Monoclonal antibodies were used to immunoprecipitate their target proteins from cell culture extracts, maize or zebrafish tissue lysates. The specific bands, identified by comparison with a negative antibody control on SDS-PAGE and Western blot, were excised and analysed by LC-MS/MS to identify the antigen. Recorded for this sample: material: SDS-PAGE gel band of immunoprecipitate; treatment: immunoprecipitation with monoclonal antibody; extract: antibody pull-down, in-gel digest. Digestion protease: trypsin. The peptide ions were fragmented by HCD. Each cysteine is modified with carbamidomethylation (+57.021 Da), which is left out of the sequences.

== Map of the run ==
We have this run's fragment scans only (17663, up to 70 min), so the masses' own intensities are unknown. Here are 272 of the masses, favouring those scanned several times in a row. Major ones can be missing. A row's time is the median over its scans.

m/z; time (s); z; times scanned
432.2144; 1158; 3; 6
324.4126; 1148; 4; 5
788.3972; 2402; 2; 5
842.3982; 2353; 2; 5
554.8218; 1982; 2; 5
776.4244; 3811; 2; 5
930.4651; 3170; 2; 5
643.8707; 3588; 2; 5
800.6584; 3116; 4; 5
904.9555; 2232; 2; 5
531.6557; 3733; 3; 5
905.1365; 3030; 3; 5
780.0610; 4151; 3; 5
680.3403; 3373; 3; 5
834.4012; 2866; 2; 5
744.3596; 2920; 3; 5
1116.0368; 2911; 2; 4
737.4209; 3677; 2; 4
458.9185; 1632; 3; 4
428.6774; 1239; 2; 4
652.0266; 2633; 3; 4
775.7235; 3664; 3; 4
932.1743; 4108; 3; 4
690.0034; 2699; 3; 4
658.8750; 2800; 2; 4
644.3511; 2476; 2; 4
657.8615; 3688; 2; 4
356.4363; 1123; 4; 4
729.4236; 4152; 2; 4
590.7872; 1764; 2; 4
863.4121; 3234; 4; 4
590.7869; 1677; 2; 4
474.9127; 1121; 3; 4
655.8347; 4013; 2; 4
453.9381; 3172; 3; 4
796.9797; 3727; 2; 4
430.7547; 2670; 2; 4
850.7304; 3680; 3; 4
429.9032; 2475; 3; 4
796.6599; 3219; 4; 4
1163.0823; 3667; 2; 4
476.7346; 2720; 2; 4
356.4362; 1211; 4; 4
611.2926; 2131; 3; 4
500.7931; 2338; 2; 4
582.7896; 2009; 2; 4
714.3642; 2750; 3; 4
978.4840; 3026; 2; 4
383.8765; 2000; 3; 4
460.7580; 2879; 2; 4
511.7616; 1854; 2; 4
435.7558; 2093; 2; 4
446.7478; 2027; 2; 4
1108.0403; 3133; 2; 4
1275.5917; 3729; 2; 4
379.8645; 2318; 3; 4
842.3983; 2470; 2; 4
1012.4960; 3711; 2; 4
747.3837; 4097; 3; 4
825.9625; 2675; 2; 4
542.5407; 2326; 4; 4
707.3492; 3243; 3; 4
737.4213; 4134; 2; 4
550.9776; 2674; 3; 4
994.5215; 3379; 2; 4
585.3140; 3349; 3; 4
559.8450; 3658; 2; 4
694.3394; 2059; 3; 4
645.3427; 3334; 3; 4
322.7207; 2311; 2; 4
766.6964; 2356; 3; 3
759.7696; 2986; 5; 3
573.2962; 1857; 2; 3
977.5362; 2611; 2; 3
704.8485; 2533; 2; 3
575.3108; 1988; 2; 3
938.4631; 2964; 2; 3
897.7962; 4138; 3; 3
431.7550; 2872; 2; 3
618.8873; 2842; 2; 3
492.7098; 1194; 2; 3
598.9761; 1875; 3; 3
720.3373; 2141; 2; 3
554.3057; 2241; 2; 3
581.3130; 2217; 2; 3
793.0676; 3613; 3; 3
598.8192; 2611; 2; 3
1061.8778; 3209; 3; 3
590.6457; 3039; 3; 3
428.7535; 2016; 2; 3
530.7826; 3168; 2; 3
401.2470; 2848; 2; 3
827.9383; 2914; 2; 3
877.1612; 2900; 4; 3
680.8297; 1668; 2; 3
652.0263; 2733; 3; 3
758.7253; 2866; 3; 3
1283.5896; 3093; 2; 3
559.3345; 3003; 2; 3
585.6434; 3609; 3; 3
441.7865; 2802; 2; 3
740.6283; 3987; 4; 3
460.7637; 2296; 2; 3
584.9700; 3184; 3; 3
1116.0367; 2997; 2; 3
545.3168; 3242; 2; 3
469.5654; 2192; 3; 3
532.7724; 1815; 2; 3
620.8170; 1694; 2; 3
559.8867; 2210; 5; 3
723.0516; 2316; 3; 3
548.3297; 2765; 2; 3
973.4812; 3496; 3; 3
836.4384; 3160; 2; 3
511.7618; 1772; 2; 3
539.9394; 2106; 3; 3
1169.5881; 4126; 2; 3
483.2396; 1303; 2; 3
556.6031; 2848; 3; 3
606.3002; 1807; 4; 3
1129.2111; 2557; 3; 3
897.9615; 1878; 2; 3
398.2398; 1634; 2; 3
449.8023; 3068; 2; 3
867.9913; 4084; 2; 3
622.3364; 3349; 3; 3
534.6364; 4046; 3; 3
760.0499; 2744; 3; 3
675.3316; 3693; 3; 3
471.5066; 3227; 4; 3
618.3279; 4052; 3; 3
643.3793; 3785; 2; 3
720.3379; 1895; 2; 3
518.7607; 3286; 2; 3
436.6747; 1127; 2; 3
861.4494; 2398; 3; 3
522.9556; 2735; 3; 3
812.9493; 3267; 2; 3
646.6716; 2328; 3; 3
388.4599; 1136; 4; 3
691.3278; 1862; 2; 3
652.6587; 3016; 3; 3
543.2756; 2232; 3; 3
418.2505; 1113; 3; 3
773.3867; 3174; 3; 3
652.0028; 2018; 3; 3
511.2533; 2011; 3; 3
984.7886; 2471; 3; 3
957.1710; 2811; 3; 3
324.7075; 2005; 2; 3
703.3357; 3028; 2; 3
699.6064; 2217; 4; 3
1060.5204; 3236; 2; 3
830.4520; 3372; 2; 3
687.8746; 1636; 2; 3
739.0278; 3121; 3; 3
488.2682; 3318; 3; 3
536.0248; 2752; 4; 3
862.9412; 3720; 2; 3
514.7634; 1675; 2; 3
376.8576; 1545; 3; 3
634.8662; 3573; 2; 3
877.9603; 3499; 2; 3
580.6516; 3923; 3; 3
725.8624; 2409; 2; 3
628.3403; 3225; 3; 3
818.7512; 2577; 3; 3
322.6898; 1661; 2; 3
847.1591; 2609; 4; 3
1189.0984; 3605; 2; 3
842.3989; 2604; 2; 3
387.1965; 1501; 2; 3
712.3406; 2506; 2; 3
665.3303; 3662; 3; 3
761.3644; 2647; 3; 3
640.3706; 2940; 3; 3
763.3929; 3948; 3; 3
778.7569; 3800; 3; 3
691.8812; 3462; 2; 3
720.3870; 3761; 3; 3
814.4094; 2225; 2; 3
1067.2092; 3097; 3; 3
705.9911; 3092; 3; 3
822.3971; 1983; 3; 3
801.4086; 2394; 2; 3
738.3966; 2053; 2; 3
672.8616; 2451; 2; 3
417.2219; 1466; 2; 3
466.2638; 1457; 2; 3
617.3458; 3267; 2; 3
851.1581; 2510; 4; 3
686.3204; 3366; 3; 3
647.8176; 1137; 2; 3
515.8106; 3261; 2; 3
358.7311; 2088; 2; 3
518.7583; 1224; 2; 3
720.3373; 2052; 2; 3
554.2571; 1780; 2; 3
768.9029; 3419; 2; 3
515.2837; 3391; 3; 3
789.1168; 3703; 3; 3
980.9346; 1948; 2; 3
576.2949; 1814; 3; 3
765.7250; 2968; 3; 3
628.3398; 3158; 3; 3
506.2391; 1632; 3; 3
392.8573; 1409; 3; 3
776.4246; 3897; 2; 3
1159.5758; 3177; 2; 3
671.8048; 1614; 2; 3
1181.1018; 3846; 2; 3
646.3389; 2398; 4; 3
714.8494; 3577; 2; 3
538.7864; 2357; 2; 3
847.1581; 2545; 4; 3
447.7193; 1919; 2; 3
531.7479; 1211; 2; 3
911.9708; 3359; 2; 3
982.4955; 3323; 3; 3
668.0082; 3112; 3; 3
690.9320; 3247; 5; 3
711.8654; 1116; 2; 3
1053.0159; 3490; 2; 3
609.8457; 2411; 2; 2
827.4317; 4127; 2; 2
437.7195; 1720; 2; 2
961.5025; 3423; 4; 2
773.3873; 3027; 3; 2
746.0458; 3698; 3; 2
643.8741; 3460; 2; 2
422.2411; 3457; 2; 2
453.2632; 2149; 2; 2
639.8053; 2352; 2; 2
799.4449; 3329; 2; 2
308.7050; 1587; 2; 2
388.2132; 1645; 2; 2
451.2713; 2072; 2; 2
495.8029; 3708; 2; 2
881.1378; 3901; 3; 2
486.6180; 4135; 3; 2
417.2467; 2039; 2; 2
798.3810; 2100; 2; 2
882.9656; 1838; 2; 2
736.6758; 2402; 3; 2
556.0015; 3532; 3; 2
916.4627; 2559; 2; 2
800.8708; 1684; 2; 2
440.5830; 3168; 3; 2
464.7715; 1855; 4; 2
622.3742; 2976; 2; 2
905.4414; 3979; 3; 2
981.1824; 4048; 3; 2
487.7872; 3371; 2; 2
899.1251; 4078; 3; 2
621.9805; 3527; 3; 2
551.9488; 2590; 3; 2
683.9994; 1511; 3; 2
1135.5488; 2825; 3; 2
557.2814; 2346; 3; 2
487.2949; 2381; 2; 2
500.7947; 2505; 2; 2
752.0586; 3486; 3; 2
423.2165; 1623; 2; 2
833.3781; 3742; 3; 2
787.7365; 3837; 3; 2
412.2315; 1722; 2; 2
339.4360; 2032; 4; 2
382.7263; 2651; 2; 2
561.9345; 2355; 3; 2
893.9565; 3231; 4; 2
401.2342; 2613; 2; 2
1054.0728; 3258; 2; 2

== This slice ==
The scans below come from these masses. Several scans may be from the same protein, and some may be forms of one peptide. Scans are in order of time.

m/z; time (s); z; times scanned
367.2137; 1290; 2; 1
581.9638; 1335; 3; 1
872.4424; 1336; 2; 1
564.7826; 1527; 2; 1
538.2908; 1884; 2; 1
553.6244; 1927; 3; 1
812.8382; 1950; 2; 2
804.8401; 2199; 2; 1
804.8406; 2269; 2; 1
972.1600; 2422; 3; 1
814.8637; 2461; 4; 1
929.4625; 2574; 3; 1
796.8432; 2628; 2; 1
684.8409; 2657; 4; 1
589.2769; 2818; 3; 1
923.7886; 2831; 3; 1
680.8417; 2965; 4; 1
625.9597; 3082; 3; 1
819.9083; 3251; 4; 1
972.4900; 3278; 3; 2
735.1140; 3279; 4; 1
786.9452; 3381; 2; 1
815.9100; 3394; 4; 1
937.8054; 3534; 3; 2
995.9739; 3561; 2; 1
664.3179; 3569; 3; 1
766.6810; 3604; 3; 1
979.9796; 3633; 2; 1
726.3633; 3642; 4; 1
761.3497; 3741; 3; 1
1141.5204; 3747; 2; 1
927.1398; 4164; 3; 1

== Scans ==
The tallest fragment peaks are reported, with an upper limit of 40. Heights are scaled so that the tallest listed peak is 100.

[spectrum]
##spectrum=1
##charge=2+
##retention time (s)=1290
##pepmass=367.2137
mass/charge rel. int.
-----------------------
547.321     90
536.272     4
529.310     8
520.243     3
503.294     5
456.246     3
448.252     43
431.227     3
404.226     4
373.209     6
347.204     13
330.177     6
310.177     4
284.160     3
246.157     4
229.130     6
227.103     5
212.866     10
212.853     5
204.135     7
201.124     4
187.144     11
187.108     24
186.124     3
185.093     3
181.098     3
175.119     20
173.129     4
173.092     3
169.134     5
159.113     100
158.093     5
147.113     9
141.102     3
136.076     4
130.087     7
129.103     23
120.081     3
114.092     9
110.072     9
Interpreted peaks: y1-NH3 (158.093), a2 (159.113), int TA (173.092), int VT-CO (173.129), y1 (175.119), b2 (187.108), int VT (201.124), y2-NH3 (229.130), y2 (246.157), y3-NH3 (330.177), y3 (347.204), int VTTA (373.209), y4-NH3 (431.227), y4 (448.252), y5-H2O (529.310), y5 (547.321)
Ranked matches:
1. SVVTTAR | 98%

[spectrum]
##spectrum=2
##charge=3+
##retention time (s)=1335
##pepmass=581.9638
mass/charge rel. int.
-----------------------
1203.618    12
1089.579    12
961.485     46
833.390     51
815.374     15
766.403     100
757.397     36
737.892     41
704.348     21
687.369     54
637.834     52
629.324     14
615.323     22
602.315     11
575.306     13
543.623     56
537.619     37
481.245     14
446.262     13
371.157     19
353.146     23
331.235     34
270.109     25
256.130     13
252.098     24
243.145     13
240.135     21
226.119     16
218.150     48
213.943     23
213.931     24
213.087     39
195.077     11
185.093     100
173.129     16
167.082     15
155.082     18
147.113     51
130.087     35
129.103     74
Interpreted peaks: y1-H2O (129.103), y1-NH3 (130.087), y1 (147.113), int PG (155.082), a2 (185.093), b2-H2O (195.077), b2 (213.087), y2 (218.150), int NK (243.145), b3-H2O (252.098), int PGT (256.130), b3 (270.109), y3 (331.235), b4-H2O (353.146), b4 (371.157), y4 (446.262), y8(2+) (481.245), y15(3+) (543.623), y5 (575.306), y10(2+) (602.315), y11-NH3(2+) (629.324), y11(2+) (637.834), y12(2+) (687.369), y6 (704.348), y13(2+) (737.892), y14-H2O(2+) (757.397), y14(2+) (766.403), y7-H2O (815.374), y7 (833.390), y8 (961.485), y9 (1089.579), y10 (1203.618)
Ranked matches:
1. DPGTVANKKEEEDLAK | 99%

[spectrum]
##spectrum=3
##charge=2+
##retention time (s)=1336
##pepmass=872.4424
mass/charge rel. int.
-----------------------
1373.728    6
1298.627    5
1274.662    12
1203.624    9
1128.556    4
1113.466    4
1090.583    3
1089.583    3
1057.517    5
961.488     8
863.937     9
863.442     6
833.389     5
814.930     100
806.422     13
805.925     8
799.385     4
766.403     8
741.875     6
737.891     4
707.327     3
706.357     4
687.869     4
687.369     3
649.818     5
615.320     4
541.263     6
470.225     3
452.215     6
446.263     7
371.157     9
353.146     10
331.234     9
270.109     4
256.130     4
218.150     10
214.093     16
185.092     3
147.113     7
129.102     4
Same neutral mass as scan 2, in a different charge state and at about the same time. Recurring here: scan 2's y4, y7, y8, y9, y10, y12(2+), y13(2+) and y14(2+).
Interpreted peaks: y1-H2O (129.102), y1 (147.113), a2 (185.092), y2 (218.150), int PGT (256.130), b3 (270.109), y3 (331.234), b4-H2O (353.146), b4 (371.157), y4 (446.263), b5-H2O (452.215), b5 (470.225), b6 (541.263), b12(2+) (649.818), y12(2+) (687.369), y12(2+)+i (687.869), b13(2+) (707.327), y13(2+) (737.891), y14(2+) (766.403), b15(2+) (799.385), y15-H2O(2+) (805.925), y15-NH3(2+) (806.422), y15(2+) (814.930), y7 (833.389), p-H2O(2+) (863.442), p-NH3(2+) (863.937), y8 (961.488), y9 (1089.583), y9+i (1090.583), y10 (1203.624), y11 (1274.662), b12 (1298.627), y12 (1373.728)
Ranked matches:
1. DPGTVANKKEEEDLAK | 99%

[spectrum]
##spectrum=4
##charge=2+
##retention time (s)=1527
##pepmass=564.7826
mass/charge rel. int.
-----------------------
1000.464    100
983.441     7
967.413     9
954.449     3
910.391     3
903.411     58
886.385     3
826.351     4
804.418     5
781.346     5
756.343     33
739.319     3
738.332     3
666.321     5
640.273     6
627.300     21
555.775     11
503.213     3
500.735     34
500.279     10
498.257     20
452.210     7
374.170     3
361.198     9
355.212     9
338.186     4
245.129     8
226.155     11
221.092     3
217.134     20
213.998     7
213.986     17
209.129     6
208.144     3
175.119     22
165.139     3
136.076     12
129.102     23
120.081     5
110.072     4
Interpreted peaks: imm(H) (110.072), imm(F) (120.081), y1 (175.119), b2-H2O (208.144), b2-NH3 (209.129), int PF-CO (217.134), b2 (226.155), int PF (245.129), b3-H2O (355.212), y2 (361.198), int PFE (374.170), y6(2+) (452.210), y3 (498.257), y7(2+) (500.735), int PFEE (503.213), p-H2O(2+) (555.775), y4 (627.300), int PFEEH (640.273), y5-H2O (738.332), y5-NH3 (739.319), y5 (756.343), int PFEEHW (826.351), y6-NH3 (886.385), y6 (903.411), b7 (954.449), y7-NH3 (983.441), y7 (1000.464)
Ranked matches:
1. KPFEEHWR | 99%
Further peaks fit a co-eluting peptide: YGEDSEQFR, 2+, precursor 565.74. Ions: b2 (221.092), y5 (666.321), y6 (781.346), y7 (910.391), y8 (967.413)

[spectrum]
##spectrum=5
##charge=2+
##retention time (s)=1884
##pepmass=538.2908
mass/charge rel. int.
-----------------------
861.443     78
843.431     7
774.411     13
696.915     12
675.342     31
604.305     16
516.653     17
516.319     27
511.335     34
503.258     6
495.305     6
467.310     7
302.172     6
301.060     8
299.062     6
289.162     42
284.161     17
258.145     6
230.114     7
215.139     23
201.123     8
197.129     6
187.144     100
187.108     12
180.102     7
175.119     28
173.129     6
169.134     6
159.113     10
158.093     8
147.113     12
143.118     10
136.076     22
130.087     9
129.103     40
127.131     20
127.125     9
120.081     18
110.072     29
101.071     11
Interpreted peaks: y1-NH3 (158.093), int SV-CO (159.113), int IS-CO (173.129), y1 (175.119), int SV (187.108), a2 (187.144), b2-H2O (197.129), int IS (201.123), b2 (215.139), int SVA (258.145), b3-H2O (284.161), y3 (289.162), b3 (302.172), y5 (503.258), y6 (604.305), y7 (675.342), y8 (774.411), y9-H2O (843.431), y9 (861.443)
Ranked matches:
1. TISVATVDGGR | 99%

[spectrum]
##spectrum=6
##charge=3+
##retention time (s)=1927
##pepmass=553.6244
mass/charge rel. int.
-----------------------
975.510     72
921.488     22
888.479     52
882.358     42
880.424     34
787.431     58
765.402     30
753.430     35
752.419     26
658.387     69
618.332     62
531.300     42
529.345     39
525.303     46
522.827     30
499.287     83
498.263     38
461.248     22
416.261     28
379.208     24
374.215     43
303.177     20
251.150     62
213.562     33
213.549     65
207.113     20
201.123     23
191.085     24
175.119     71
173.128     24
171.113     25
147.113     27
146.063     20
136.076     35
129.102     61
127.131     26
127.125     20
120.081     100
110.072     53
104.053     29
Interpreted peaks: imm(H) (110.072), imm(F) (120.081), y1-H2O (129.102), y1 (147.113), b2 (251.150), b3 (379.208), y5 (531.300), y6 (618.332), y7 (765.402), y8 (880.424), y9-H2O (975.510)
Ranked matches:
1. LHQLSSIDFSGGNRK | 99%

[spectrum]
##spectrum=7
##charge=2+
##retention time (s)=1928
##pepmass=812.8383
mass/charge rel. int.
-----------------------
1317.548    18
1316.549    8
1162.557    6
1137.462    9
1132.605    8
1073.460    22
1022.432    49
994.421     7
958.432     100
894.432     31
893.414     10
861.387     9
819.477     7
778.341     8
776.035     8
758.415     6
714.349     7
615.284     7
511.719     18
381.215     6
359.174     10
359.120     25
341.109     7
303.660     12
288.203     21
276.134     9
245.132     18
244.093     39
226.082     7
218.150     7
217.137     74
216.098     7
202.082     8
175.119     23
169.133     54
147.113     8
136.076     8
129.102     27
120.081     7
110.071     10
Interpreted peaks: y1-H2O (129.102), imm(Y) (136.076), y1 (147.113), a2 (217.137), y2 (218.150), b2 (245.132), int NED-H2O (341.109), int NED (359.120), b3 (359.174), y3 (381.215), y8(2+) (511.719), y5 (615.284), y6-CH4SO (714.349), y6 (778.341), y7-CH4SO (861.387), y8-CH4SO (958.432), y8 (1022.432), y9-CH4SO (1073.460), y9 (1137.462), y11-CH4SO (1316.549)
Ranked matches:
1. LMNEDPM(ox)YSM(ox)YAK | 99%

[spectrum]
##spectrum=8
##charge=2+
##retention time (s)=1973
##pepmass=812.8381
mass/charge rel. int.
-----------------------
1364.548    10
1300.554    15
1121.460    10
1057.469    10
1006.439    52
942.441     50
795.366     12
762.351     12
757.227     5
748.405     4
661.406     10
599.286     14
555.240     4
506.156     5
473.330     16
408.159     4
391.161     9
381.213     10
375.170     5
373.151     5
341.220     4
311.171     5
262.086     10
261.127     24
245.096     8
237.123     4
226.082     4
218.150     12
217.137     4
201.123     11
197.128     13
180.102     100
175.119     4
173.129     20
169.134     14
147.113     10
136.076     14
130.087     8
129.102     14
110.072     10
The same precursor as scan 7. A modification may sit on another residue here, which would move the fragments between the two sites. The peaks in common include scan 7's y1, y2 and y3.
Interpreted peaks: y1-H2O (129.102), y1-NH3 (130.087), imm(Y) (136.076), y1 (147.113), b2-CH4SO (197.128), y2-NH3 (201.123), y2 (218.150), b2 (261.127), b3-CH4SO (311.171), b3 (375.170), y3 (381.213), int PM(ox)Y (408.159), int M(ox)NED (506.156), b5-CH4SO (555.240), y5 (599.286), y6 (762.351), y8-CH4SO (942.441), y8 (1006.439), y9-CH4SO (1057.469), y9 (1121.460), y11-CH4SO (1300.554), y11 (1364.548)
Ranked matches:
1. LM(ox)NEDPM(ox)YSMYAK | 99%

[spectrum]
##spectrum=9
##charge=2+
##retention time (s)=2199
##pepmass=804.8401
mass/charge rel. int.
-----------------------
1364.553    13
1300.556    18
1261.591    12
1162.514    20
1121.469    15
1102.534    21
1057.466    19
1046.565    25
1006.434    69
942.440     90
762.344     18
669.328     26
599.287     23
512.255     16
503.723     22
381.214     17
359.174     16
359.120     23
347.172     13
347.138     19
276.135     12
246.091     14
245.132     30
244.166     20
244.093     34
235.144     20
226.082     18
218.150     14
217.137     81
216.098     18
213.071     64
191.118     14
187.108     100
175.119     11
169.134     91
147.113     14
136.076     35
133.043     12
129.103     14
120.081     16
Compared with scan 8, this peptide measures about 16.00 Da lighter. The peaks in common include that scan's y1, y2, y3, y5, y6, y8, y9 and y11. Moved by the same mass: that scan's b2 to 245.132, b3 to 359.174.
Interpreted peaks: y1-H2O (129.103), imm(Y) (136.076), y1 (147.113), a2 (217.137), y2 (218.150), b2 (245.132), int NED (359.120), b3 (359.174), y3 (381.214), y8(2+) (503.723), y4 (512.255), y5 (599.287), y6 (762.344), y8-CH4SO (942.440), y8 (1006.434), y9-CH4SO (1057.466), y9 (1121.469), y11-CH4SO (1300.556), y11 (1364.553)
Ranked matches:
1. LMNEDPM(ox)YSMYAK | 99%

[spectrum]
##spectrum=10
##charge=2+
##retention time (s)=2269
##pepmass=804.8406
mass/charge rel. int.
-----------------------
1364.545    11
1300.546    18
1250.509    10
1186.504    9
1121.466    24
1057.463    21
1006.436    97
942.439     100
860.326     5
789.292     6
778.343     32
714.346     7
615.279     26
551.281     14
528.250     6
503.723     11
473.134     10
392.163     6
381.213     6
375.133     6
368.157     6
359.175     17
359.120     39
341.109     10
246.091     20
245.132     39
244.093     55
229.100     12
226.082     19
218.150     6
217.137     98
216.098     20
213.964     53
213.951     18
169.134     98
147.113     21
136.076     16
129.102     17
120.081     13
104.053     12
The same precursor as scan 9. A modification may sit on another residue here, which would move the fragments between the two sites. Shared peaks include scan 9's b3, y1, y2, y3, y8, y8(2+), y9 and y11.
Interpreted peaks: imm(M) (104.053), y1-H2O (129.102), imm(Y) (136.076), y1 (147.113), int NE-CO (216.098), a2 (217.137), y2 (218.150), int NE-H2O (226.082), int PM (229.100), int NE (244.093), b2 (245.132), int MN (246.091), int NED-H2O (341.109), int NED (359.120), b3 (359.175), int MNE (375.133), y3 (381.213), int PMY (392.163), y8(2+) (503.723), y4 (528.250), y5-CH4SO (551.281), y5 (615.279), y6-CH4SO (714.346), y6 (778.343), int PMYSM(ox)Y (789.292), y8-CH4SO (942.439), y8 (1006.436), y9-CH4SO (1057.463), y9 (1121.466), y10-CH4SO (1186.504), y10 (1250.509), y11-CH4SO (1300.546), y11 (1364.545)
Ranked matches:
1. LMNEDPMYSM(ox)YAK | 99%

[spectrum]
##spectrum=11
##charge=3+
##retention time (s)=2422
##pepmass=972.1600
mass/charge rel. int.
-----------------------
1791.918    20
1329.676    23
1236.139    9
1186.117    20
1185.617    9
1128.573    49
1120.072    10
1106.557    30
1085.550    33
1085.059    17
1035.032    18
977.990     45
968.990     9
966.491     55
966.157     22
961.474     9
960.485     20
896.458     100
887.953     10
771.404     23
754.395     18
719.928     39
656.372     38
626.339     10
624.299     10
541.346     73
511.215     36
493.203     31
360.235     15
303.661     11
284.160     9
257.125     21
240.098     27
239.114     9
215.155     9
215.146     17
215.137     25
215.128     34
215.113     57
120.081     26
Interpreted peaks: int TL (215.137), b2-H2O (239.114), b2-NH3 (240.098), b2 (257.125), y3 (360.235), y5 (626.339), y6 (754.395), y16-NH3(2+) (887.953), y16(2+) (896.458), p-H2O(3+) (966.157), p-NH3(3+) (966.491), y17-H2O(2+) (968.990), y17(2+) (977.990), y19(2+) (1085.059), y20(2+) (1128.573), y24(2+) (1329.676), y16 (1791.918)
Ranked matches:
1. QQSTTLSTLYPSTSSLLTNHQHEGRK | 90%

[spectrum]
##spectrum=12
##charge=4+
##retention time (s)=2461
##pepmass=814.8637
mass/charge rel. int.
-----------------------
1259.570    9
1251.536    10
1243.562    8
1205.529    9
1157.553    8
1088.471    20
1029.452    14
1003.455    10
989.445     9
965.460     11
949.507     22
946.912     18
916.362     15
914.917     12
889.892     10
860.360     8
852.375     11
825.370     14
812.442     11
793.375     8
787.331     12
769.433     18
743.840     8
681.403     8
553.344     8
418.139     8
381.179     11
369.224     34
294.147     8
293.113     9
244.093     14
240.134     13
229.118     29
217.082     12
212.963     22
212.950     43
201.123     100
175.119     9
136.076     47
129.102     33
Interpreted peaks: y1-H2O (129.102), imm(Y) (136.076), a2 (201.123), int TD (217.082), b2 (229.118), int NE (244.093), int EY (293.113), y2 (294.147), y3 (381.179), y12(2+) (743.840), y6 (787.331), y13-CH4SO(2+) (793.375), y13(2+) (825.370), y7-CH4SO (852.375), y14(2+) (889.892), y15-CH4SO(2+) (914.917), y7 (916.362), y15(2+) (946.912), y8-CH4SO (965.460), y16(2+) (1003.455), y8 (1029.452), b9 (1088.471), y9 (1157.553), b10 (1251.536)
Ranked matches:
1. DLTDEEKQEYLNEYEAEKIEYNESM(ox)K | 99%

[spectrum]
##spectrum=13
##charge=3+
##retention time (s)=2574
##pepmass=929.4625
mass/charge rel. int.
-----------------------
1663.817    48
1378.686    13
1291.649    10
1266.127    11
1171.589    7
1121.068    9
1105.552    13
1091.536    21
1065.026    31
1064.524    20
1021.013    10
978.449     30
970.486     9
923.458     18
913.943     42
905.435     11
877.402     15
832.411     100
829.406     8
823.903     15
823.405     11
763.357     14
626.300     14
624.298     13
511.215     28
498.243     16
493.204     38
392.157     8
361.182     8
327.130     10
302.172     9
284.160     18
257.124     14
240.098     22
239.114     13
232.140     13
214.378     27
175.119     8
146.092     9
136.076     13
Against scan 11, the neutral mass is about 128.09 Da lighter. The peaks in common include that scan's b2. Moved by the same mass, divided by the ion's charge: that scan's y3 to 232.140 (y2 here), y5 to 498.243 (y4 here), y6 to 626.300 (y5 here), y16 to 1663.817 (y15 here), y16(2+) to 832.411 (y15(2+) here).
Interpreted peaks: imm(Y) (136.076), y1 (175.119), y2 (232.140), b2-H2O (239.114), b2-NH3 (240.098), b2 (257.124), int TLS-H2O (284.160), int TLS (302.172), b3-NH3 (327.130), y3 (361.182), y4 (498.243), y5 (626.300), y6 (763.357), y15-H2O(2+) (823.405), y15-NH3(2+) (823.903), b8-H2O (829.406), y15(2+) (832.411), y7 (877.402), y16-NH3(2+) (905.435), y16(2+) (913.943), p-H2O(3+) (923.458), y17(2+) (970.486), y8 (978.449), y18(2+) (1021.013), y19(2+) (1064.524), y19(2+)+i (1065.026), y9 (1091.536), b10-H2O (1105.552), y20(2+) (1121.068), y21(2+) (1171.589), y11 (1291.649), y12 (1378.686), y15 (1663.817)
Ranked matches:
1. QQSTTLSTLYPSTSSLLTNHQHEGR | 99%

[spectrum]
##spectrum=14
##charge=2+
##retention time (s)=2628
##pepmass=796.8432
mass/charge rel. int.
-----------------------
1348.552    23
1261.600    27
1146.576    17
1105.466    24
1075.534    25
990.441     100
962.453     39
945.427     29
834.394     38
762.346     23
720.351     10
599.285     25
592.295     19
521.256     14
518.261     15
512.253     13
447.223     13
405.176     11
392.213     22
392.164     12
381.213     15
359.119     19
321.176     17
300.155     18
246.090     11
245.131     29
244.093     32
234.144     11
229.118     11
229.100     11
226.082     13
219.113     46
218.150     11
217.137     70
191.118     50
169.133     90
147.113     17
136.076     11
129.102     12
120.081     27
Relative to scan 9, the neutral mass is about 15.99 Da lighter. Recurring here: scan 9's b2, y1, y2, y3, y4, y5 and y6. Moved by the same mass: scan 9's y8 to 990.441, y9 to 1105.466, y11 to 1348.552.
Interpreted peaks: y1-H2O (129.102), imm(Y) (136.076), y1 (147.113), a2 (217.137), y2 (218.150), b2 (245.131), int NED (359.119), y3 (381.213), int PMY (392.164), y4 (512.253), y5 (599.285), y6 (762.346), y8 (990.441), y9 (1105.466), y11 (1348.552)
Ranked matches:
1. LMNEDPMYSMYAK | 99%

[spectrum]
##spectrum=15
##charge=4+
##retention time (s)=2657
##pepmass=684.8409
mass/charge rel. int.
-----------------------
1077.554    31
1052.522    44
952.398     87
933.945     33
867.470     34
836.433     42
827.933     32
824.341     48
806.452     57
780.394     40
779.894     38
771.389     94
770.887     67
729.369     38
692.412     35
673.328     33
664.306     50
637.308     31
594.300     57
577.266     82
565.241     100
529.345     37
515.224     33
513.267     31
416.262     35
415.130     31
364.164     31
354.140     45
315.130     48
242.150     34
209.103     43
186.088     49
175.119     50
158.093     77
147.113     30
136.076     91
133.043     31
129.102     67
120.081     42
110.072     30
Interpreted peaks: imm(H) (110.072), y1-H2O (129.102), imm(C(cam)) (133.043), y1 (147.113), int LGA (242.150), y3 (364.164), y5 (565.241), b5 (594.300), b11(2+) (637.308), y6 (664.306), b13(2+) (729.369), b14-H2O(2+) (770.887), b14-H2O(2+)+i (771.389), b14(2+) (779.894), b14(2+)+i (780.394), y7 (824.341), b15(2+) (836.433), y9 (952.398), b20-H2O(2+) (1077.554)
Ranked matches:
1. VNHKDPHVAM(ox)QALTLLGACVSNCGK | 90%

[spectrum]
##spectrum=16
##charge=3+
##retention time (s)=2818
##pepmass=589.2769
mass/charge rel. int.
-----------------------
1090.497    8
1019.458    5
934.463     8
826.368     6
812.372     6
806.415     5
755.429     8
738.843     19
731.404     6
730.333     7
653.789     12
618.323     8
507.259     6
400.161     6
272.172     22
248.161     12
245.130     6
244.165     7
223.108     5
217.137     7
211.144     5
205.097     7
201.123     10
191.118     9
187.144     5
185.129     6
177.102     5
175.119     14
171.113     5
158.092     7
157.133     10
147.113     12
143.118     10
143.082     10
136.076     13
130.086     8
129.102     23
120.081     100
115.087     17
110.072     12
Interpreted peaks: none
Ranked matches: unidentified

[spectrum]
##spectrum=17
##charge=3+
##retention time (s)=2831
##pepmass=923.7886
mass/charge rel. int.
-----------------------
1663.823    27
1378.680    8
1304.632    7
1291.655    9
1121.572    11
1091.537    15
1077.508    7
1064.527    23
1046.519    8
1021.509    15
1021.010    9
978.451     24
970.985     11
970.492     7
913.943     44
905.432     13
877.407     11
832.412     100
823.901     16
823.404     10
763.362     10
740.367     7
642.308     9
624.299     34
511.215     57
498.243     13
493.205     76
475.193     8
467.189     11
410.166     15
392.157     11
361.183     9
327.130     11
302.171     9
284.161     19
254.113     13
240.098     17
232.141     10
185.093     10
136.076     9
Relative to scan 13, this peptide measures about 17.02 Da lighter. Recurring here: that scan's y11, y12, y15, y15(2+), y16(2+), y17(2+), y18(2+) and y19(2+). Moved by the same mass: scan 13's b2 to 240.098.
Interpreted peaks: imm(Y) (136.076), int PS (185.093), y2 (232.141), b2 (240.098), int TLS-H2O (284.161), int TLS (302.171), b3 (327.130), y3 (361.183), b4-H2O (410.166), y4 (498.243), b5-H2O (511.215), b6-H2O (624.299), b6 (642.308), y13(2+) (740.367), y6 (763.362), y15-H2O(2+) (823.404), y15-NH3(2+) (823.901), y15(2+) (832.412), y7 (877.407), y16-NH3(2+) (905.432), y16(2+) (913.943), y17(2+) (970.492), y8 (978.451), y18(2+) (1021.010), y18(2+)+i (1021.509), y19(2+) (1064.527), y9 (1091.537), y11 (1291.655), y12 (1378.680), y15 (1663.823)
Ranked matches:
1. (pyro)-QQSTTLSTLYPSTSSLLTNHQHEGR | 99%

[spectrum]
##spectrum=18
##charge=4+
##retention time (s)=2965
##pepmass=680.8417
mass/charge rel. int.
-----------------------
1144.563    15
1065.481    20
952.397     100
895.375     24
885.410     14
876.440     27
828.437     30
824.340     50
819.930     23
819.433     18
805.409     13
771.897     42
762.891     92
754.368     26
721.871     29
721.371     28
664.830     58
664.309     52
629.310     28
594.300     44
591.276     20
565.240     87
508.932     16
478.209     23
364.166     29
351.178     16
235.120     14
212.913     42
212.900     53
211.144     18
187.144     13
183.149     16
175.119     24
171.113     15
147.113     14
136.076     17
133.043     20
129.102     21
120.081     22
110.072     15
Against scan 15, the neutral mass is about 16.00 Da lighter. The peaks in common include that scan's b5, y1, y3, y5, y6, y7 and y9. Shifted by that mass, divided by the ion's charge: scan 15's b11(2+) to 629.310, b13(2+) to 721.371, b14(2+) to 771.897, b15(2+) to 828.437.
Interpreted peaks: imm(H) (110.072), y1-H2O (129.102), imm(C(cam)) (133.043), y1 (147.113), int VA (171.113), int PH (235.120), b3 (351.178), y3 (364.166), y4 (478.209), y5 (565.240), b5 (594.300), b11(2+) (629.310), y6 (664.309), b12(2+) (664.830), b13(2+) (721.371), b13(2+)+i (721.871), b14-H2O(2+) (762.891), b14(2+) (771.897), b15-H2O(2+) (819.433), b15-NH3(2+) (819.930), y7 (824.340), b15(2+) (828.437), y8 (895.375), y9 (952.397), y10 (1065.481)
Ranked matches:
1. VNHKDPHVAMQALTLLGACVSNCGK | 99%

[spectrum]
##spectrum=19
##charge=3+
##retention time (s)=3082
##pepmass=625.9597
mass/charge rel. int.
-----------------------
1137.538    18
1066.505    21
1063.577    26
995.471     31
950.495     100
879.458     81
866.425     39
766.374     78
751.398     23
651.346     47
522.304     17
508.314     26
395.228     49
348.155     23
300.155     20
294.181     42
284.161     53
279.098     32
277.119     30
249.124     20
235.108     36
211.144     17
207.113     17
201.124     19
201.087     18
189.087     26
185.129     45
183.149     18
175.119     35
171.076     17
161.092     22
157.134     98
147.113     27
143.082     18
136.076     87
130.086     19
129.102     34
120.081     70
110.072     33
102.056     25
Interpreted peaks: imm(E) (102.056), imm(F) (120.081), y1-H2O (129.102), y1-NH3 (130.086), imm(Y) (136.076), int AA (143.082), y1 (147.113), a2 (157.134), b2 (185.129), int EA (201.087), int TF (249.124), int FE (277.119), int YD (279.098), y2 (294.181), int FEA (348.155), y3 (395.228), y4 (508.314), y6 (751.398), y7 (866.425), y8 (995.471), y9 (1066.505), y10 (1137.538)
Ranked matches:
1. AIYDFEAAEDNELTFK | 99%

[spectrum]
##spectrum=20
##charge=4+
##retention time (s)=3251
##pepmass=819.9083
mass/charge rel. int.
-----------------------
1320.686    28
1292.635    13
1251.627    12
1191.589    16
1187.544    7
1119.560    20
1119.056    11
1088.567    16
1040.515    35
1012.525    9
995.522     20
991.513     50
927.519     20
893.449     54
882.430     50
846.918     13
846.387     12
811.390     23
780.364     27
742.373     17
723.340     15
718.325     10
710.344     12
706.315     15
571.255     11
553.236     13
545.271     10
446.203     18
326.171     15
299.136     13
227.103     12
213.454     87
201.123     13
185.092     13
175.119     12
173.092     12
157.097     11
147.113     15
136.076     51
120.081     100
Interpreted peaks: imm(F) (120.081), y1 (147.113), int PS-CO (157.097), int TA (173.092), int PS (185.092), int VT (201.123), int EP (227.103), int PSN (299.136), int FPSN (446.203), int PSNFV (545.271), b5 (553.236), b7-NH3 (706.315), b7 (723.340), b8 (780.364), y15(2+) (846.918), b9 (893.449), y8-CH4SO (927.519), y8 (991.513), a10 (1012.525), b10 (1040.515), y20(2+) (1119.056), b11-H2O (1119.560), y10 (1191.589), y11 (1292.635)
Ranked matches:
1. GETHQGIGLFPSNFVTADLTAEPEM(ox)IKTEK | 90%

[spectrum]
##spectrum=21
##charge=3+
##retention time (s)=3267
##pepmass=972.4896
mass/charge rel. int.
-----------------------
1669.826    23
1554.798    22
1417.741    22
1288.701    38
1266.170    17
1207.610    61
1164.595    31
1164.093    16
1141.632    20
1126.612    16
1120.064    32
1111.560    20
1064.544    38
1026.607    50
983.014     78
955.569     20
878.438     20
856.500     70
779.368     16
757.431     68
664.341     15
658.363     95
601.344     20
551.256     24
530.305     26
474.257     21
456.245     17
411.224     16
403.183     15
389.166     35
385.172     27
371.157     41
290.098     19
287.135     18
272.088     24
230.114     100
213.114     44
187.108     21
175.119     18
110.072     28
Interpreted peaks: imm(H) (110.072), y1 (175.119), b2 (187.108), int SDS-H2O (272.088), int SAQ (287.135), int SDS (290.098), b4-H2O (371.157), b4 (389.166), int SDSI (403.183), int PVVD (411.224), y6 (530.305), y7 (601.344), y8 (658.363), y9 (757.431), y10 (856.500), y11 (955.569), y20(2+) (983.014), y12 (1026.607), y21(2+) (1064.544), y22-NH3(2+) (1120.064), y13 (1141.632), y23(2+) (1164.093), y23(2+)+i (1164.595), y24(2+) (1207.610), y14 (1288.701), y15 (1417.741), y16 (1554.798), y17 (1669.826)
Ranked matches:
1. VSDSISAQYPVVDHEFDAVVVGAGGAGLR | 99%

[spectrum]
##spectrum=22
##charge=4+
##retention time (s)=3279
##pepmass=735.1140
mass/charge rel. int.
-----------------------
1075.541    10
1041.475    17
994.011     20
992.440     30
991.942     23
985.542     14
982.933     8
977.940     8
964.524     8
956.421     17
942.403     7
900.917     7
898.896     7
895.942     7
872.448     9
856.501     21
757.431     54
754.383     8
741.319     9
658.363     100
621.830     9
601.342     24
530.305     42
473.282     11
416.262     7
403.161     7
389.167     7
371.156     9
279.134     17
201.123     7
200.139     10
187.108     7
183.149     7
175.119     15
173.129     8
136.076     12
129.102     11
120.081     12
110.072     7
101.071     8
Relative to scan 21, this peptide measures about 21.98 Da heavier. Shared peaks include that scan's b2, b4, y1, y6, y7, y8, y9 and y10. Moved by the same mass, divided by the ion's charge: that scan's y20(2+) to 994.011, y21(2+) to 1075.541.
Interpreted peaks: imm(Q) (101.071), imm(H) (110.072), imm(F) (120.081), imm(Y) (136.076), int SI-CO (173.129), y1 (175.119), b2 (187.108), int SI (201.123), b4-H2O (371.156), b4 (389.167), y4 (416.262), y5 (473.282), y6 (530.305), y7 (601.342), y8 (658.363), y9 (757.431), y10 (856.501), y18(2+) (895.942), b17(2+) (956.421), b18-H2O(2+) (982.933), b18(2+) (991.942), b18(2+)+i (992.440), y20(2+) (994.011), b19(2+) (1041.475), y21(2+) (1075.541)
Ranked matches:
1. VSDSISAQYPVVDHEFDAVVVGAGGAGLR + a sodium ion in place of a proton (+21.982 Da) (site open) | 90%

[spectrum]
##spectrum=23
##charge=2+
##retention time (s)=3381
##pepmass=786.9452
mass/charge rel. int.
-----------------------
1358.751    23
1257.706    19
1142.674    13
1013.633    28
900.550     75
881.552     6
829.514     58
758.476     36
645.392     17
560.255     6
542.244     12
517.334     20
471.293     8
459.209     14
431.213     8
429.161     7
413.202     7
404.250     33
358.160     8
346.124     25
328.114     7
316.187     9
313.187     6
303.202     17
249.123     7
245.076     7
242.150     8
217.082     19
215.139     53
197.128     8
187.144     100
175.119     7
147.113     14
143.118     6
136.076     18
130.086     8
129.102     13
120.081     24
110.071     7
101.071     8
Interpreted peaks: imm(Q) (101.071), y1-H2O (129.102), y1-NH3 (130.086), y1 (147.113), a2 (187.144), b2-H2O (197.128), b2 (215.139), int TD (217.082), int LQ (242.150), int DE (245.076), y3 (303.202), int ALQ (313.187), b3 (316.187), int TDE-H2O (328.114), int TDE (346.124), int DEL (358.160), y4 (404.250), b4-H2O (413.202), b4 (431.213), int LTDE (459.209), y5 (517.334), b5-H2O (542.244), b5 (560.255), y6 (645.392), y7 (758.476), y8 (829.514), y9 (900.550), y10 (1013.633), y11 (1142.674), y12 (1257.706), y13 (1358.751)
Ranked matches:
1. TLTDELAALQITGVK | 99%

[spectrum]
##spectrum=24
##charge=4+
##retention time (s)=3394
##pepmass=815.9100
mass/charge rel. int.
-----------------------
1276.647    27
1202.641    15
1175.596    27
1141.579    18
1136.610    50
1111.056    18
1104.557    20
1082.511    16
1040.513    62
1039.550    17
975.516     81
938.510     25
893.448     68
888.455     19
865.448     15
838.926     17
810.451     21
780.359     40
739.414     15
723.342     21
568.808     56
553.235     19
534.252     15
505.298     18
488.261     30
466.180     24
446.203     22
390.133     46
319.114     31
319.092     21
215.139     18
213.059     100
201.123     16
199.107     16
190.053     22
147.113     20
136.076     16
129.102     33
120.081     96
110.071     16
Compared with scan 20, the neutral mass is about 15.99 Da lighter. Recurring here: that scan's b5, b7, b8, b9, b10 and y1. Shifted by that mass, divided by the ion's charge: that scan's y8 to 975.516, y10 to 1175.596, y11 to 1276.647, y15(2+) to 838.926, y20(2+) to 1111.056.
Interpreted peaks: imm(H) (110.071), imm(F) (120.081), y1-H2O (129.102), y1 (147.113), int VT (201.123), int LT (215.139), int FPSN (446.203), y8(2+) (488.261), y4 (505.298), b5 (553.235), b7 (723.342), b8 (780.359), y15(2+) (838.926), a9 (865.448), y16(2+) (888.455), b9 (893.448), y8 (975.516), b10 (1040.513), y9 (1104.557), y20(2+) (1111.056), y10 (1175.596), y11 (1276.647)
Ranked matches:
1. GETHQGIGLFPSNFVTADLTAEPEMIKTEK | 90%

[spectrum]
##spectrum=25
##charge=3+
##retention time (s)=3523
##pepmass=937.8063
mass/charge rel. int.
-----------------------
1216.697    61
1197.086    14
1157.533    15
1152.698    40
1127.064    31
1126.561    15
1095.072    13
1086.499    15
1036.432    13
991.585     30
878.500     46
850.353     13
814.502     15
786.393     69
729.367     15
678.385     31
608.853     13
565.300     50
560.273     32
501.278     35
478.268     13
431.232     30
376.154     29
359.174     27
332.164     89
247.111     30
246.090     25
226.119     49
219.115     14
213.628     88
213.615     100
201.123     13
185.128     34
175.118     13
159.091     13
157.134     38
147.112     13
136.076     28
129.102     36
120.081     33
Interpreted peaks: imm(F) (120.081), y1-H2O (129.102), y1 (147.112), a2 (157.134), imm(W) (159.091), b2 (185.128), int LS (201.123), int M(ox)V-CO (219.115), int PQ (226.119), int M(ox)V (247.111), b3 (332.164), int M(ox)VE (376.154), b4 (431.232), y4 (478.268), b5 (560.273), y5 (565.300), y11(2+) (608.853), y6 (678.385), y8-CH4SO (814.502), y8 (878.500), y9 (991.585), y19(2+) (1126.561), y19(2+)+i (1127.064), y11-CH4SO (1152.698), y11 (1216.697)
Ranked matches:
1. ALM(ox)VEWTDEFKNDPQLSLISAM(ox)IK | 90%

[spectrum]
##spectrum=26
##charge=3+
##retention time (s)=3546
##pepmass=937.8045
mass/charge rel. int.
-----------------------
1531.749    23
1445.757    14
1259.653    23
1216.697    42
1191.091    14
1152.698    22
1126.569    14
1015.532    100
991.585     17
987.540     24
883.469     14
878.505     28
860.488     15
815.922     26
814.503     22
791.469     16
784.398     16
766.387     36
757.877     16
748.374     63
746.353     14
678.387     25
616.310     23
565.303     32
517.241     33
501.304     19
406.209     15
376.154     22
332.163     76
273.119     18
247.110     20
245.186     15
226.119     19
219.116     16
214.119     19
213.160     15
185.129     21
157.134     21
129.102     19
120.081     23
The same precursor as scan 25 and at about the same time. Recurring here: that scan's b2, b3, y5, y6, y8, y9, y11 and y19(2+).
Interpreted peaks: imm(F) (120.081), y1-H2O (129.102), a2 (157.134), b2 (185.129), b3 (332.163), int M(ox)VE (376.154), y5-CH4SO (501.304), y5 (565.303), y6 (678.387), b6 (746.353), y7 (791.469), y8-CH4SO (814.503), y8-H2O (860.488), y8 (878.505), y9 (991.585), y19(2+) (1126.569), y11-CH4SO (1152.698), y20(2+) (1191.091), y11 (1216.697), y13 (1445.757)
Ranked matches:
1. ALM(ox)VEWTDEFKNDPQLSLISAM(ox)IK | 99%

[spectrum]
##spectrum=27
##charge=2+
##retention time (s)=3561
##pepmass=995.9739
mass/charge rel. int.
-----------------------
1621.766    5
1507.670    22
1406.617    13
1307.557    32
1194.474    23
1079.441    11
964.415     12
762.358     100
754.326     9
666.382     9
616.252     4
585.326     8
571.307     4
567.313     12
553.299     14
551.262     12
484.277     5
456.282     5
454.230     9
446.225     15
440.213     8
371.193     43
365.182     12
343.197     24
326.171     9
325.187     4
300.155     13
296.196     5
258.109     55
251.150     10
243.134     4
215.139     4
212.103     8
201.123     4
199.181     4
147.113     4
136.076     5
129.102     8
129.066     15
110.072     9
Interpreted peaks: b2 (129.066), y1-H2O (129.102), y1 (147.113), int TV (201.123), int PN (212.103), int IT (215.139), int EI (243.134), b3 (258.109), int GEI (300.155), a4 (343.197), y2 (365.182), b4 (371.193), a5 (456.282), b5 (484.277), y3 (551.262), b6-H2O (567.313), b6 (585.326), int PNWW(diox) (616.252), b7-H2O (666.382), y5 (762.358), y7 (964.415), y8 (1079.441), y9 (1194.474), y10 (1307.557), y11 (1406.617), y12 (1507.670)
Ranked matches:
1. AGEIITVLDDSDPNWW(diox)K | 85%

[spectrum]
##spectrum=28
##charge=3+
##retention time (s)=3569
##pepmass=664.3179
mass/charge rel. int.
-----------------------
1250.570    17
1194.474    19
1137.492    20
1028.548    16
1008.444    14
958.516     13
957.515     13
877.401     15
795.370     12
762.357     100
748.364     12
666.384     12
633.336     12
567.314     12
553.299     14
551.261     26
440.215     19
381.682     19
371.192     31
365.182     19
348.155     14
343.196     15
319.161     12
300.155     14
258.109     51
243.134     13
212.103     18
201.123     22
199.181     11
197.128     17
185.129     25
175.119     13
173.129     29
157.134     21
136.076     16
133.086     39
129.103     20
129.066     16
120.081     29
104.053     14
Same neutral mass as scan 27, at another charge and at about the same time. Recurring here: that scan's b2, b3, b4, y2, y3, y5 and y9.
Interpreted peaks: b2 (129.066), y1-H2O (129.103), int TV-CO (173.129), int TV (201.123), int PN (212.103), int EI (243.134), b3 (258.109), int GEI (300.155), a4 (343.196), y2-NH3 (348.155), y2 (365.182), b4 (371.192), y5(2+) (381.682), y3 (551.261), b6-H2O (567.314), b7-H2O (666.384), y5 (762.357), y9 (1194.474)
Ranked matches:
1. AGEIITVLDDSDPNWW(diox)K | 90%

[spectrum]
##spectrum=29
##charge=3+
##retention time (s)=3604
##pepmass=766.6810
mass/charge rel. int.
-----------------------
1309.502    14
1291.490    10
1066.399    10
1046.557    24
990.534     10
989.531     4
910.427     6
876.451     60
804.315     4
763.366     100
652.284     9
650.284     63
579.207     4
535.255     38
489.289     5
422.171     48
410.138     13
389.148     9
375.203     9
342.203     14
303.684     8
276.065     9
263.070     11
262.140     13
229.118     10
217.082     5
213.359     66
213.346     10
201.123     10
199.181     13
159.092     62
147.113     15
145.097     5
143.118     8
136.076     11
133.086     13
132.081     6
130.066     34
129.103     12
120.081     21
Interpreted peaks: y1-H2O (129.103), a2 (145.097), y1 (147.113), imm(W) (159.092), int LD-CO (201.123), int SE (217.082), int LD (229.118), y2 (262.140), int CD (276.065), int ILD (342.203), int DIC (389.148), y3 (422.171), y4 (535.255), y5 (650.284), y6 (763.366), b8-H2O (804.315), y7 (876.451), y8 (989.531), y9 (1046.557), b10 (1066.399), b12-H2O (1291.490), b12 (1309.502)
Ranked matches:
1. ATSEM(ox)NTAEDWGLILDICDK | 99%

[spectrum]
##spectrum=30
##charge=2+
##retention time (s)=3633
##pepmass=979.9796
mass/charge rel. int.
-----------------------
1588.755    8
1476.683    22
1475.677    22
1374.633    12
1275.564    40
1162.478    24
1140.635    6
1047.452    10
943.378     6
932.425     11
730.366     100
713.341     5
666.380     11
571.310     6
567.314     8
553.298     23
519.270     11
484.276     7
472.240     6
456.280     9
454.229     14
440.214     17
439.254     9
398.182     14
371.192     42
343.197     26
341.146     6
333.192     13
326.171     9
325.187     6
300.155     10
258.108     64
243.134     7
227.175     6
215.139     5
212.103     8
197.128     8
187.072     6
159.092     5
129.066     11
Compared with scan 28, this peptide measures about 31.99 Da lighter. Shared peaks include that scan's b2, b3 and b4. Shifted by that mass: that scan's y2 to 333.192, y3 to 519.270, y5 to 730.366, y9 to 1162.478.
Interpreted peaks: b2 (129.066), imm(W) (159.092), int GE (187.072), int IT-H2O (197.128), int PN (212.103), int IT (215.139), int II (227.175), int EI (243.134), b3 (258.108), int GEI (300.155), y2 (333.192), a4 (343.197), b4 (371.192), int PNW (398.182), a5 (456.280), b5 (484.276), y3 (519.270), b6-H2O (567.314), b7-H2O (666.380), y5-NH3 (713.341), y5 (730.366), y7 (932.425), y8 (1047.452), y9 (1162.478), y10 (1275.564), y11 (1374.633), y12 (1475.677), y12+i (1476.683), y13 (1588.755)
Ranked matches:
1. AGEIITVLDDSDPNWWK | 99%

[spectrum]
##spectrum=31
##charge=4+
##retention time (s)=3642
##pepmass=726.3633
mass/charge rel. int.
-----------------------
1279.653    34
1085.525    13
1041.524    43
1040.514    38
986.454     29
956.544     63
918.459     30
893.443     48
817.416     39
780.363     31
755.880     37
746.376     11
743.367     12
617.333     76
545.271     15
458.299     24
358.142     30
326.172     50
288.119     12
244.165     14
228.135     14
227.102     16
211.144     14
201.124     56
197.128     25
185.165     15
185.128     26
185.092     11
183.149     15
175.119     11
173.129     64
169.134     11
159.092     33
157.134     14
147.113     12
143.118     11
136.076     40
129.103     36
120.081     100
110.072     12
Relative to scan 24, the neutral mass is about 358.19 Da lighter. Recurring here: scan 24's b8, b9, b10 and y1. Shifted by that mass: that scan's y8 to 617.333 (y5 here), y9 to 746.376 (y6 here), y10 to 817.416 (y7 here), y11 to 918.459 (y8 here).
Interpreted peaks: imm(H) (110.072), imm(F) (120.081), y1-H2O (129.103), y1 (147.113), int GIG (228.135), b3 (288.119), int PEM (358.142), int PSNFV (545.271), y5 (617.333), b14(2+) (743.367), y6 (746.376), b8 (780.363), y7 (817.416), b9 (893.443), y8 (918.459), b10 (1040.514), b10+i (1041.524)
Ranked matches:
1. GETHQGIGLFPSNFVTADLTAEPEMIK | 90%

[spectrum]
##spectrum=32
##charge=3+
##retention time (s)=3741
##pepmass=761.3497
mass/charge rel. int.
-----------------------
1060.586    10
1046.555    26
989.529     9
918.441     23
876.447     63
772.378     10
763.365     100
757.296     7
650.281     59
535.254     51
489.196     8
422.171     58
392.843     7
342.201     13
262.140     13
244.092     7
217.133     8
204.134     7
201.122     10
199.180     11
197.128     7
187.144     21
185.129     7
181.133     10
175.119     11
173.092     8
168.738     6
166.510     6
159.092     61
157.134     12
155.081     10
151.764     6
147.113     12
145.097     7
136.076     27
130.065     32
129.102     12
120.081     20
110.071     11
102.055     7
Compared with scan 29, this peptide measures about 15.99 Da lighter. The peaks in common include scan 29's y2, y3, y4, y5, y6, y7, y8 and y9.
Interpreted peaks: imm(E) (102.055), y1-H2O (129.102), a2 (145.097), y1 (147.113), b2-H2O (155.081), imm(W) (159.092), b2 (173.092), y2 (262.140), int ILD (342.201), y3 (422.171), y4 (535.254), y5 (650.281), y6 (763.365), y7 (876.447), y8 (989.529), y9 (1046.555)
Ranked matches:
1. ATSEMNTAEDWGLILDICDK | 99%

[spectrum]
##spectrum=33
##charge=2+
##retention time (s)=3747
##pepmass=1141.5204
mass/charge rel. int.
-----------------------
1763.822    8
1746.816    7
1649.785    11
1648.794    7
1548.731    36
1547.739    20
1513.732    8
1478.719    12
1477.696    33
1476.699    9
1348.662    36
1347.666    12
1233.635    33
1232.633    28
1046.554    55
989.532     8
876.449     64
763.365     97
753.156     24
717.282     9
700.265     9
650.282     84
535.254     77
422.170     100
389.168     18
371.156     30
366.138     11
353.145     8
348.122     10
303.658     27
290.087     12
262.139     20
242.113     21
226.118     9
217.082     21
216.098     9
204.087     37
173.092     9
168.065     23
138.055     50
Same neutral mass as scan 32, at another charge and at about the same time. Shared peaks include that scan's y2, y3, y4, y5, y6, y7, y8 and y9.
Interpreted peaks: b2 (173.092), int NT (216.098), int SE (217.082), b3-H2O (242.113), y2 (262.139), int SEM (348.122), b4-H2O (371.156), b4 (389.168), y3 (422.170), y4 (535.254), y5 (650.282), b7-H2O (717.282), y6 (763.365), y7 (876.449), y8 (989.532), y9 (1046.554), y10 (1232.633), y10+i (1233.635), y11 (1347.666), y12 (1476.699), y13 (1547.739), y13+i (1548.731), y14 (1648.794), y14+i (1649.785)
Ranked matches:
1. ATSEMNTAEDWGLILDICDK | 99%

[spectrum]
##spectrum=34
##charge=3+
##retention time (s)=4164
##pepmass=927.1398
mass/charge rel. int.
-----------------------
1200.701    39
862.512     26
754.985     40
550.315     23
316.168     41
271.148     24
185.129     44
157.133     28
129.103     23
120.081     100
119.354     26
Interpreted peaks: imm(F) (120.081), y1-H2O (129.103), a2 (157.133), b2 (185.129), b3 (316.168), y8 (862.512), y11 (1200.701)
Ranked matches:
1. ALMVEWTDEFKNDPQLSLISAMIK | 60%

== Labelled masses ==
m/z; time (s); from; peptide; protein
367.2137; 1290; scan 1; SVVTTAR; SMARCE1
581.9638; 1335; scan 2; DPGTVANKKEEEDLAK; STAM
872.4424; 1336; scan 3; DPGTVANKKEEEDLAK; STAM
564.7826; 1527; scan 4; KPFEEHWR; SDHA
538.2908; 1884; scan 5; TISVATVDGGR; LRP8
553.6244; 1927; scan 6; LHQLSSIDFSGGNRK; LRP8
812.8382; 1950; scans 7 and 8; LMNEDPM(ox)YSM(ox)YAK; STAM
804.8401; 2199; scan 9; LMNEDPM(ox)YSMYAK; STAM
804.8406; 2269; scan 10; LMNEDPMYSM(ox)YAK; STAM
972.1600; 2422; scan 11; QQSTTLSTLYPSTSSLLTNHQHEGRK; STAM
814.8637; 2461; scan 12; DLTDEEKQEYLNEYEAEKIEYNESM(ox)K; SMARCE1
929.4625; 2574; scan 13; QQSTTLSTLYPSTSSLLTNHQHEGR; STAM
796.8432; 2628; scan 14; LMNEDPMYSMYAK; STAM
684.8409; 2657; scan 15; VNHKDPHVAM(ox)QALTLLGACVSNCGK; STAM
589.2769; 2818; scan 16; not assigned; -
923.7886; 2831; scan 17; (pyro)-QQSTTLSTLYPSTSSLLTNHQHEGR; STAM
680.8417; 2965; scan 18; VNHKDPHVAMQALTLLGACVSNCGK; STAM
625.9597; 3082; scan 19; AIYDFEAAEDNELTFK; STAM
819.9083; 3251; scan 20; GETHQGIGLFPSNFVTADLTAEPEM(ox)IKTEK; STAM
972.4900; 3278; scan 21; VSDSISAQYPVVDHEFDAVVVGAGGAGLR; SDHA
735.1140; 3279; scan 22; VSDSISAQYPVVDHEFDAVVVGAGGAGLR and a sodium ion in place of a proton (+21.982 Da), position not fixed by the fragments; SDHA
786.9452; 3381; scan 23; TLTDELAALQITGVK; HSD17B11
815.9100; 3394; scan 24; GETHQGIGLFPSNFVTADLTAEPEMIKTEK; STAM
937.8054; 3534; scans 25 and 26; ALM(ox)VEWTDEFKNDPQLSLISAM(ox)IK; STAM
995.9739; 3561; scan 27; AGEIITVLDDSDPNWW(diox)K; STAM
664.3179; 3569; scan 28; AGEIITVLDDSDPNWW(diox)K; STAM
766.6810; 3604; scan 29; ATSEM(ox)NTAEDWGLILDICDK; STAM
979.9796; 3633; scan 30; AGEIITVLDDSDPNWWK; STAM
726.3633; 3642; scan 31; GETHQGIGLFPSNFVTADLTAEPEMIK; STAM
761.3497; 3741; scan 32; ATSEMNTAEDWGLILDICDK; STAM
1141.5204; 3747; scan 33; ATSEMNTAEDWGLILDICDK; STAM
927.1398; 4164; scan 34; ALMVEWTDEFKNDPQLSLISAMIK (uncertain); STAM, if the peptide is right

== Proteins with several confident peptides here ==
- Scans 1 and 12: 2 peptides of SWI/SNF-related matrix-associated actin-dependent regulator of chromatin subfamily E member 1 (SMARCE1, Q969G3, Homo sapiens). These scans cover residues 106-131 and 217-223 of its 411 residues.
- Scans 2, 3, 7, 8, 9, 10, 11, 13, 14, 15, 17, 18, 19, 20, 24, 25, 26, 27, 28, 29, 30, 31, 32 and 33: 11 peptides of Signal transducing adapter molecule 1 (STAM, Q92783, Homo sapiens). These scans cover residues 16-35, 54-78, 110-133, 163-178, 189-214, 217-279 and 374-386 of its 540 residues. Scan 34 may belong here too.
- Scans 4, 21 and 22: 2 peptides of Succinate dehydrogenase [ubiquinone] flavoprotein subunit, mitochondrial (SDHA, P31040, Homo sapiens). These scans cover residues 47-75 and 616-623 of its 664 residues.
- Scans 5 and 6: 2 peptides of Low-density lipoprotein receptor-related protein 8 (LRP8, Q14114, Homo sapiens). These scans cover residues 520-530 and 605-619 of its 963 residues.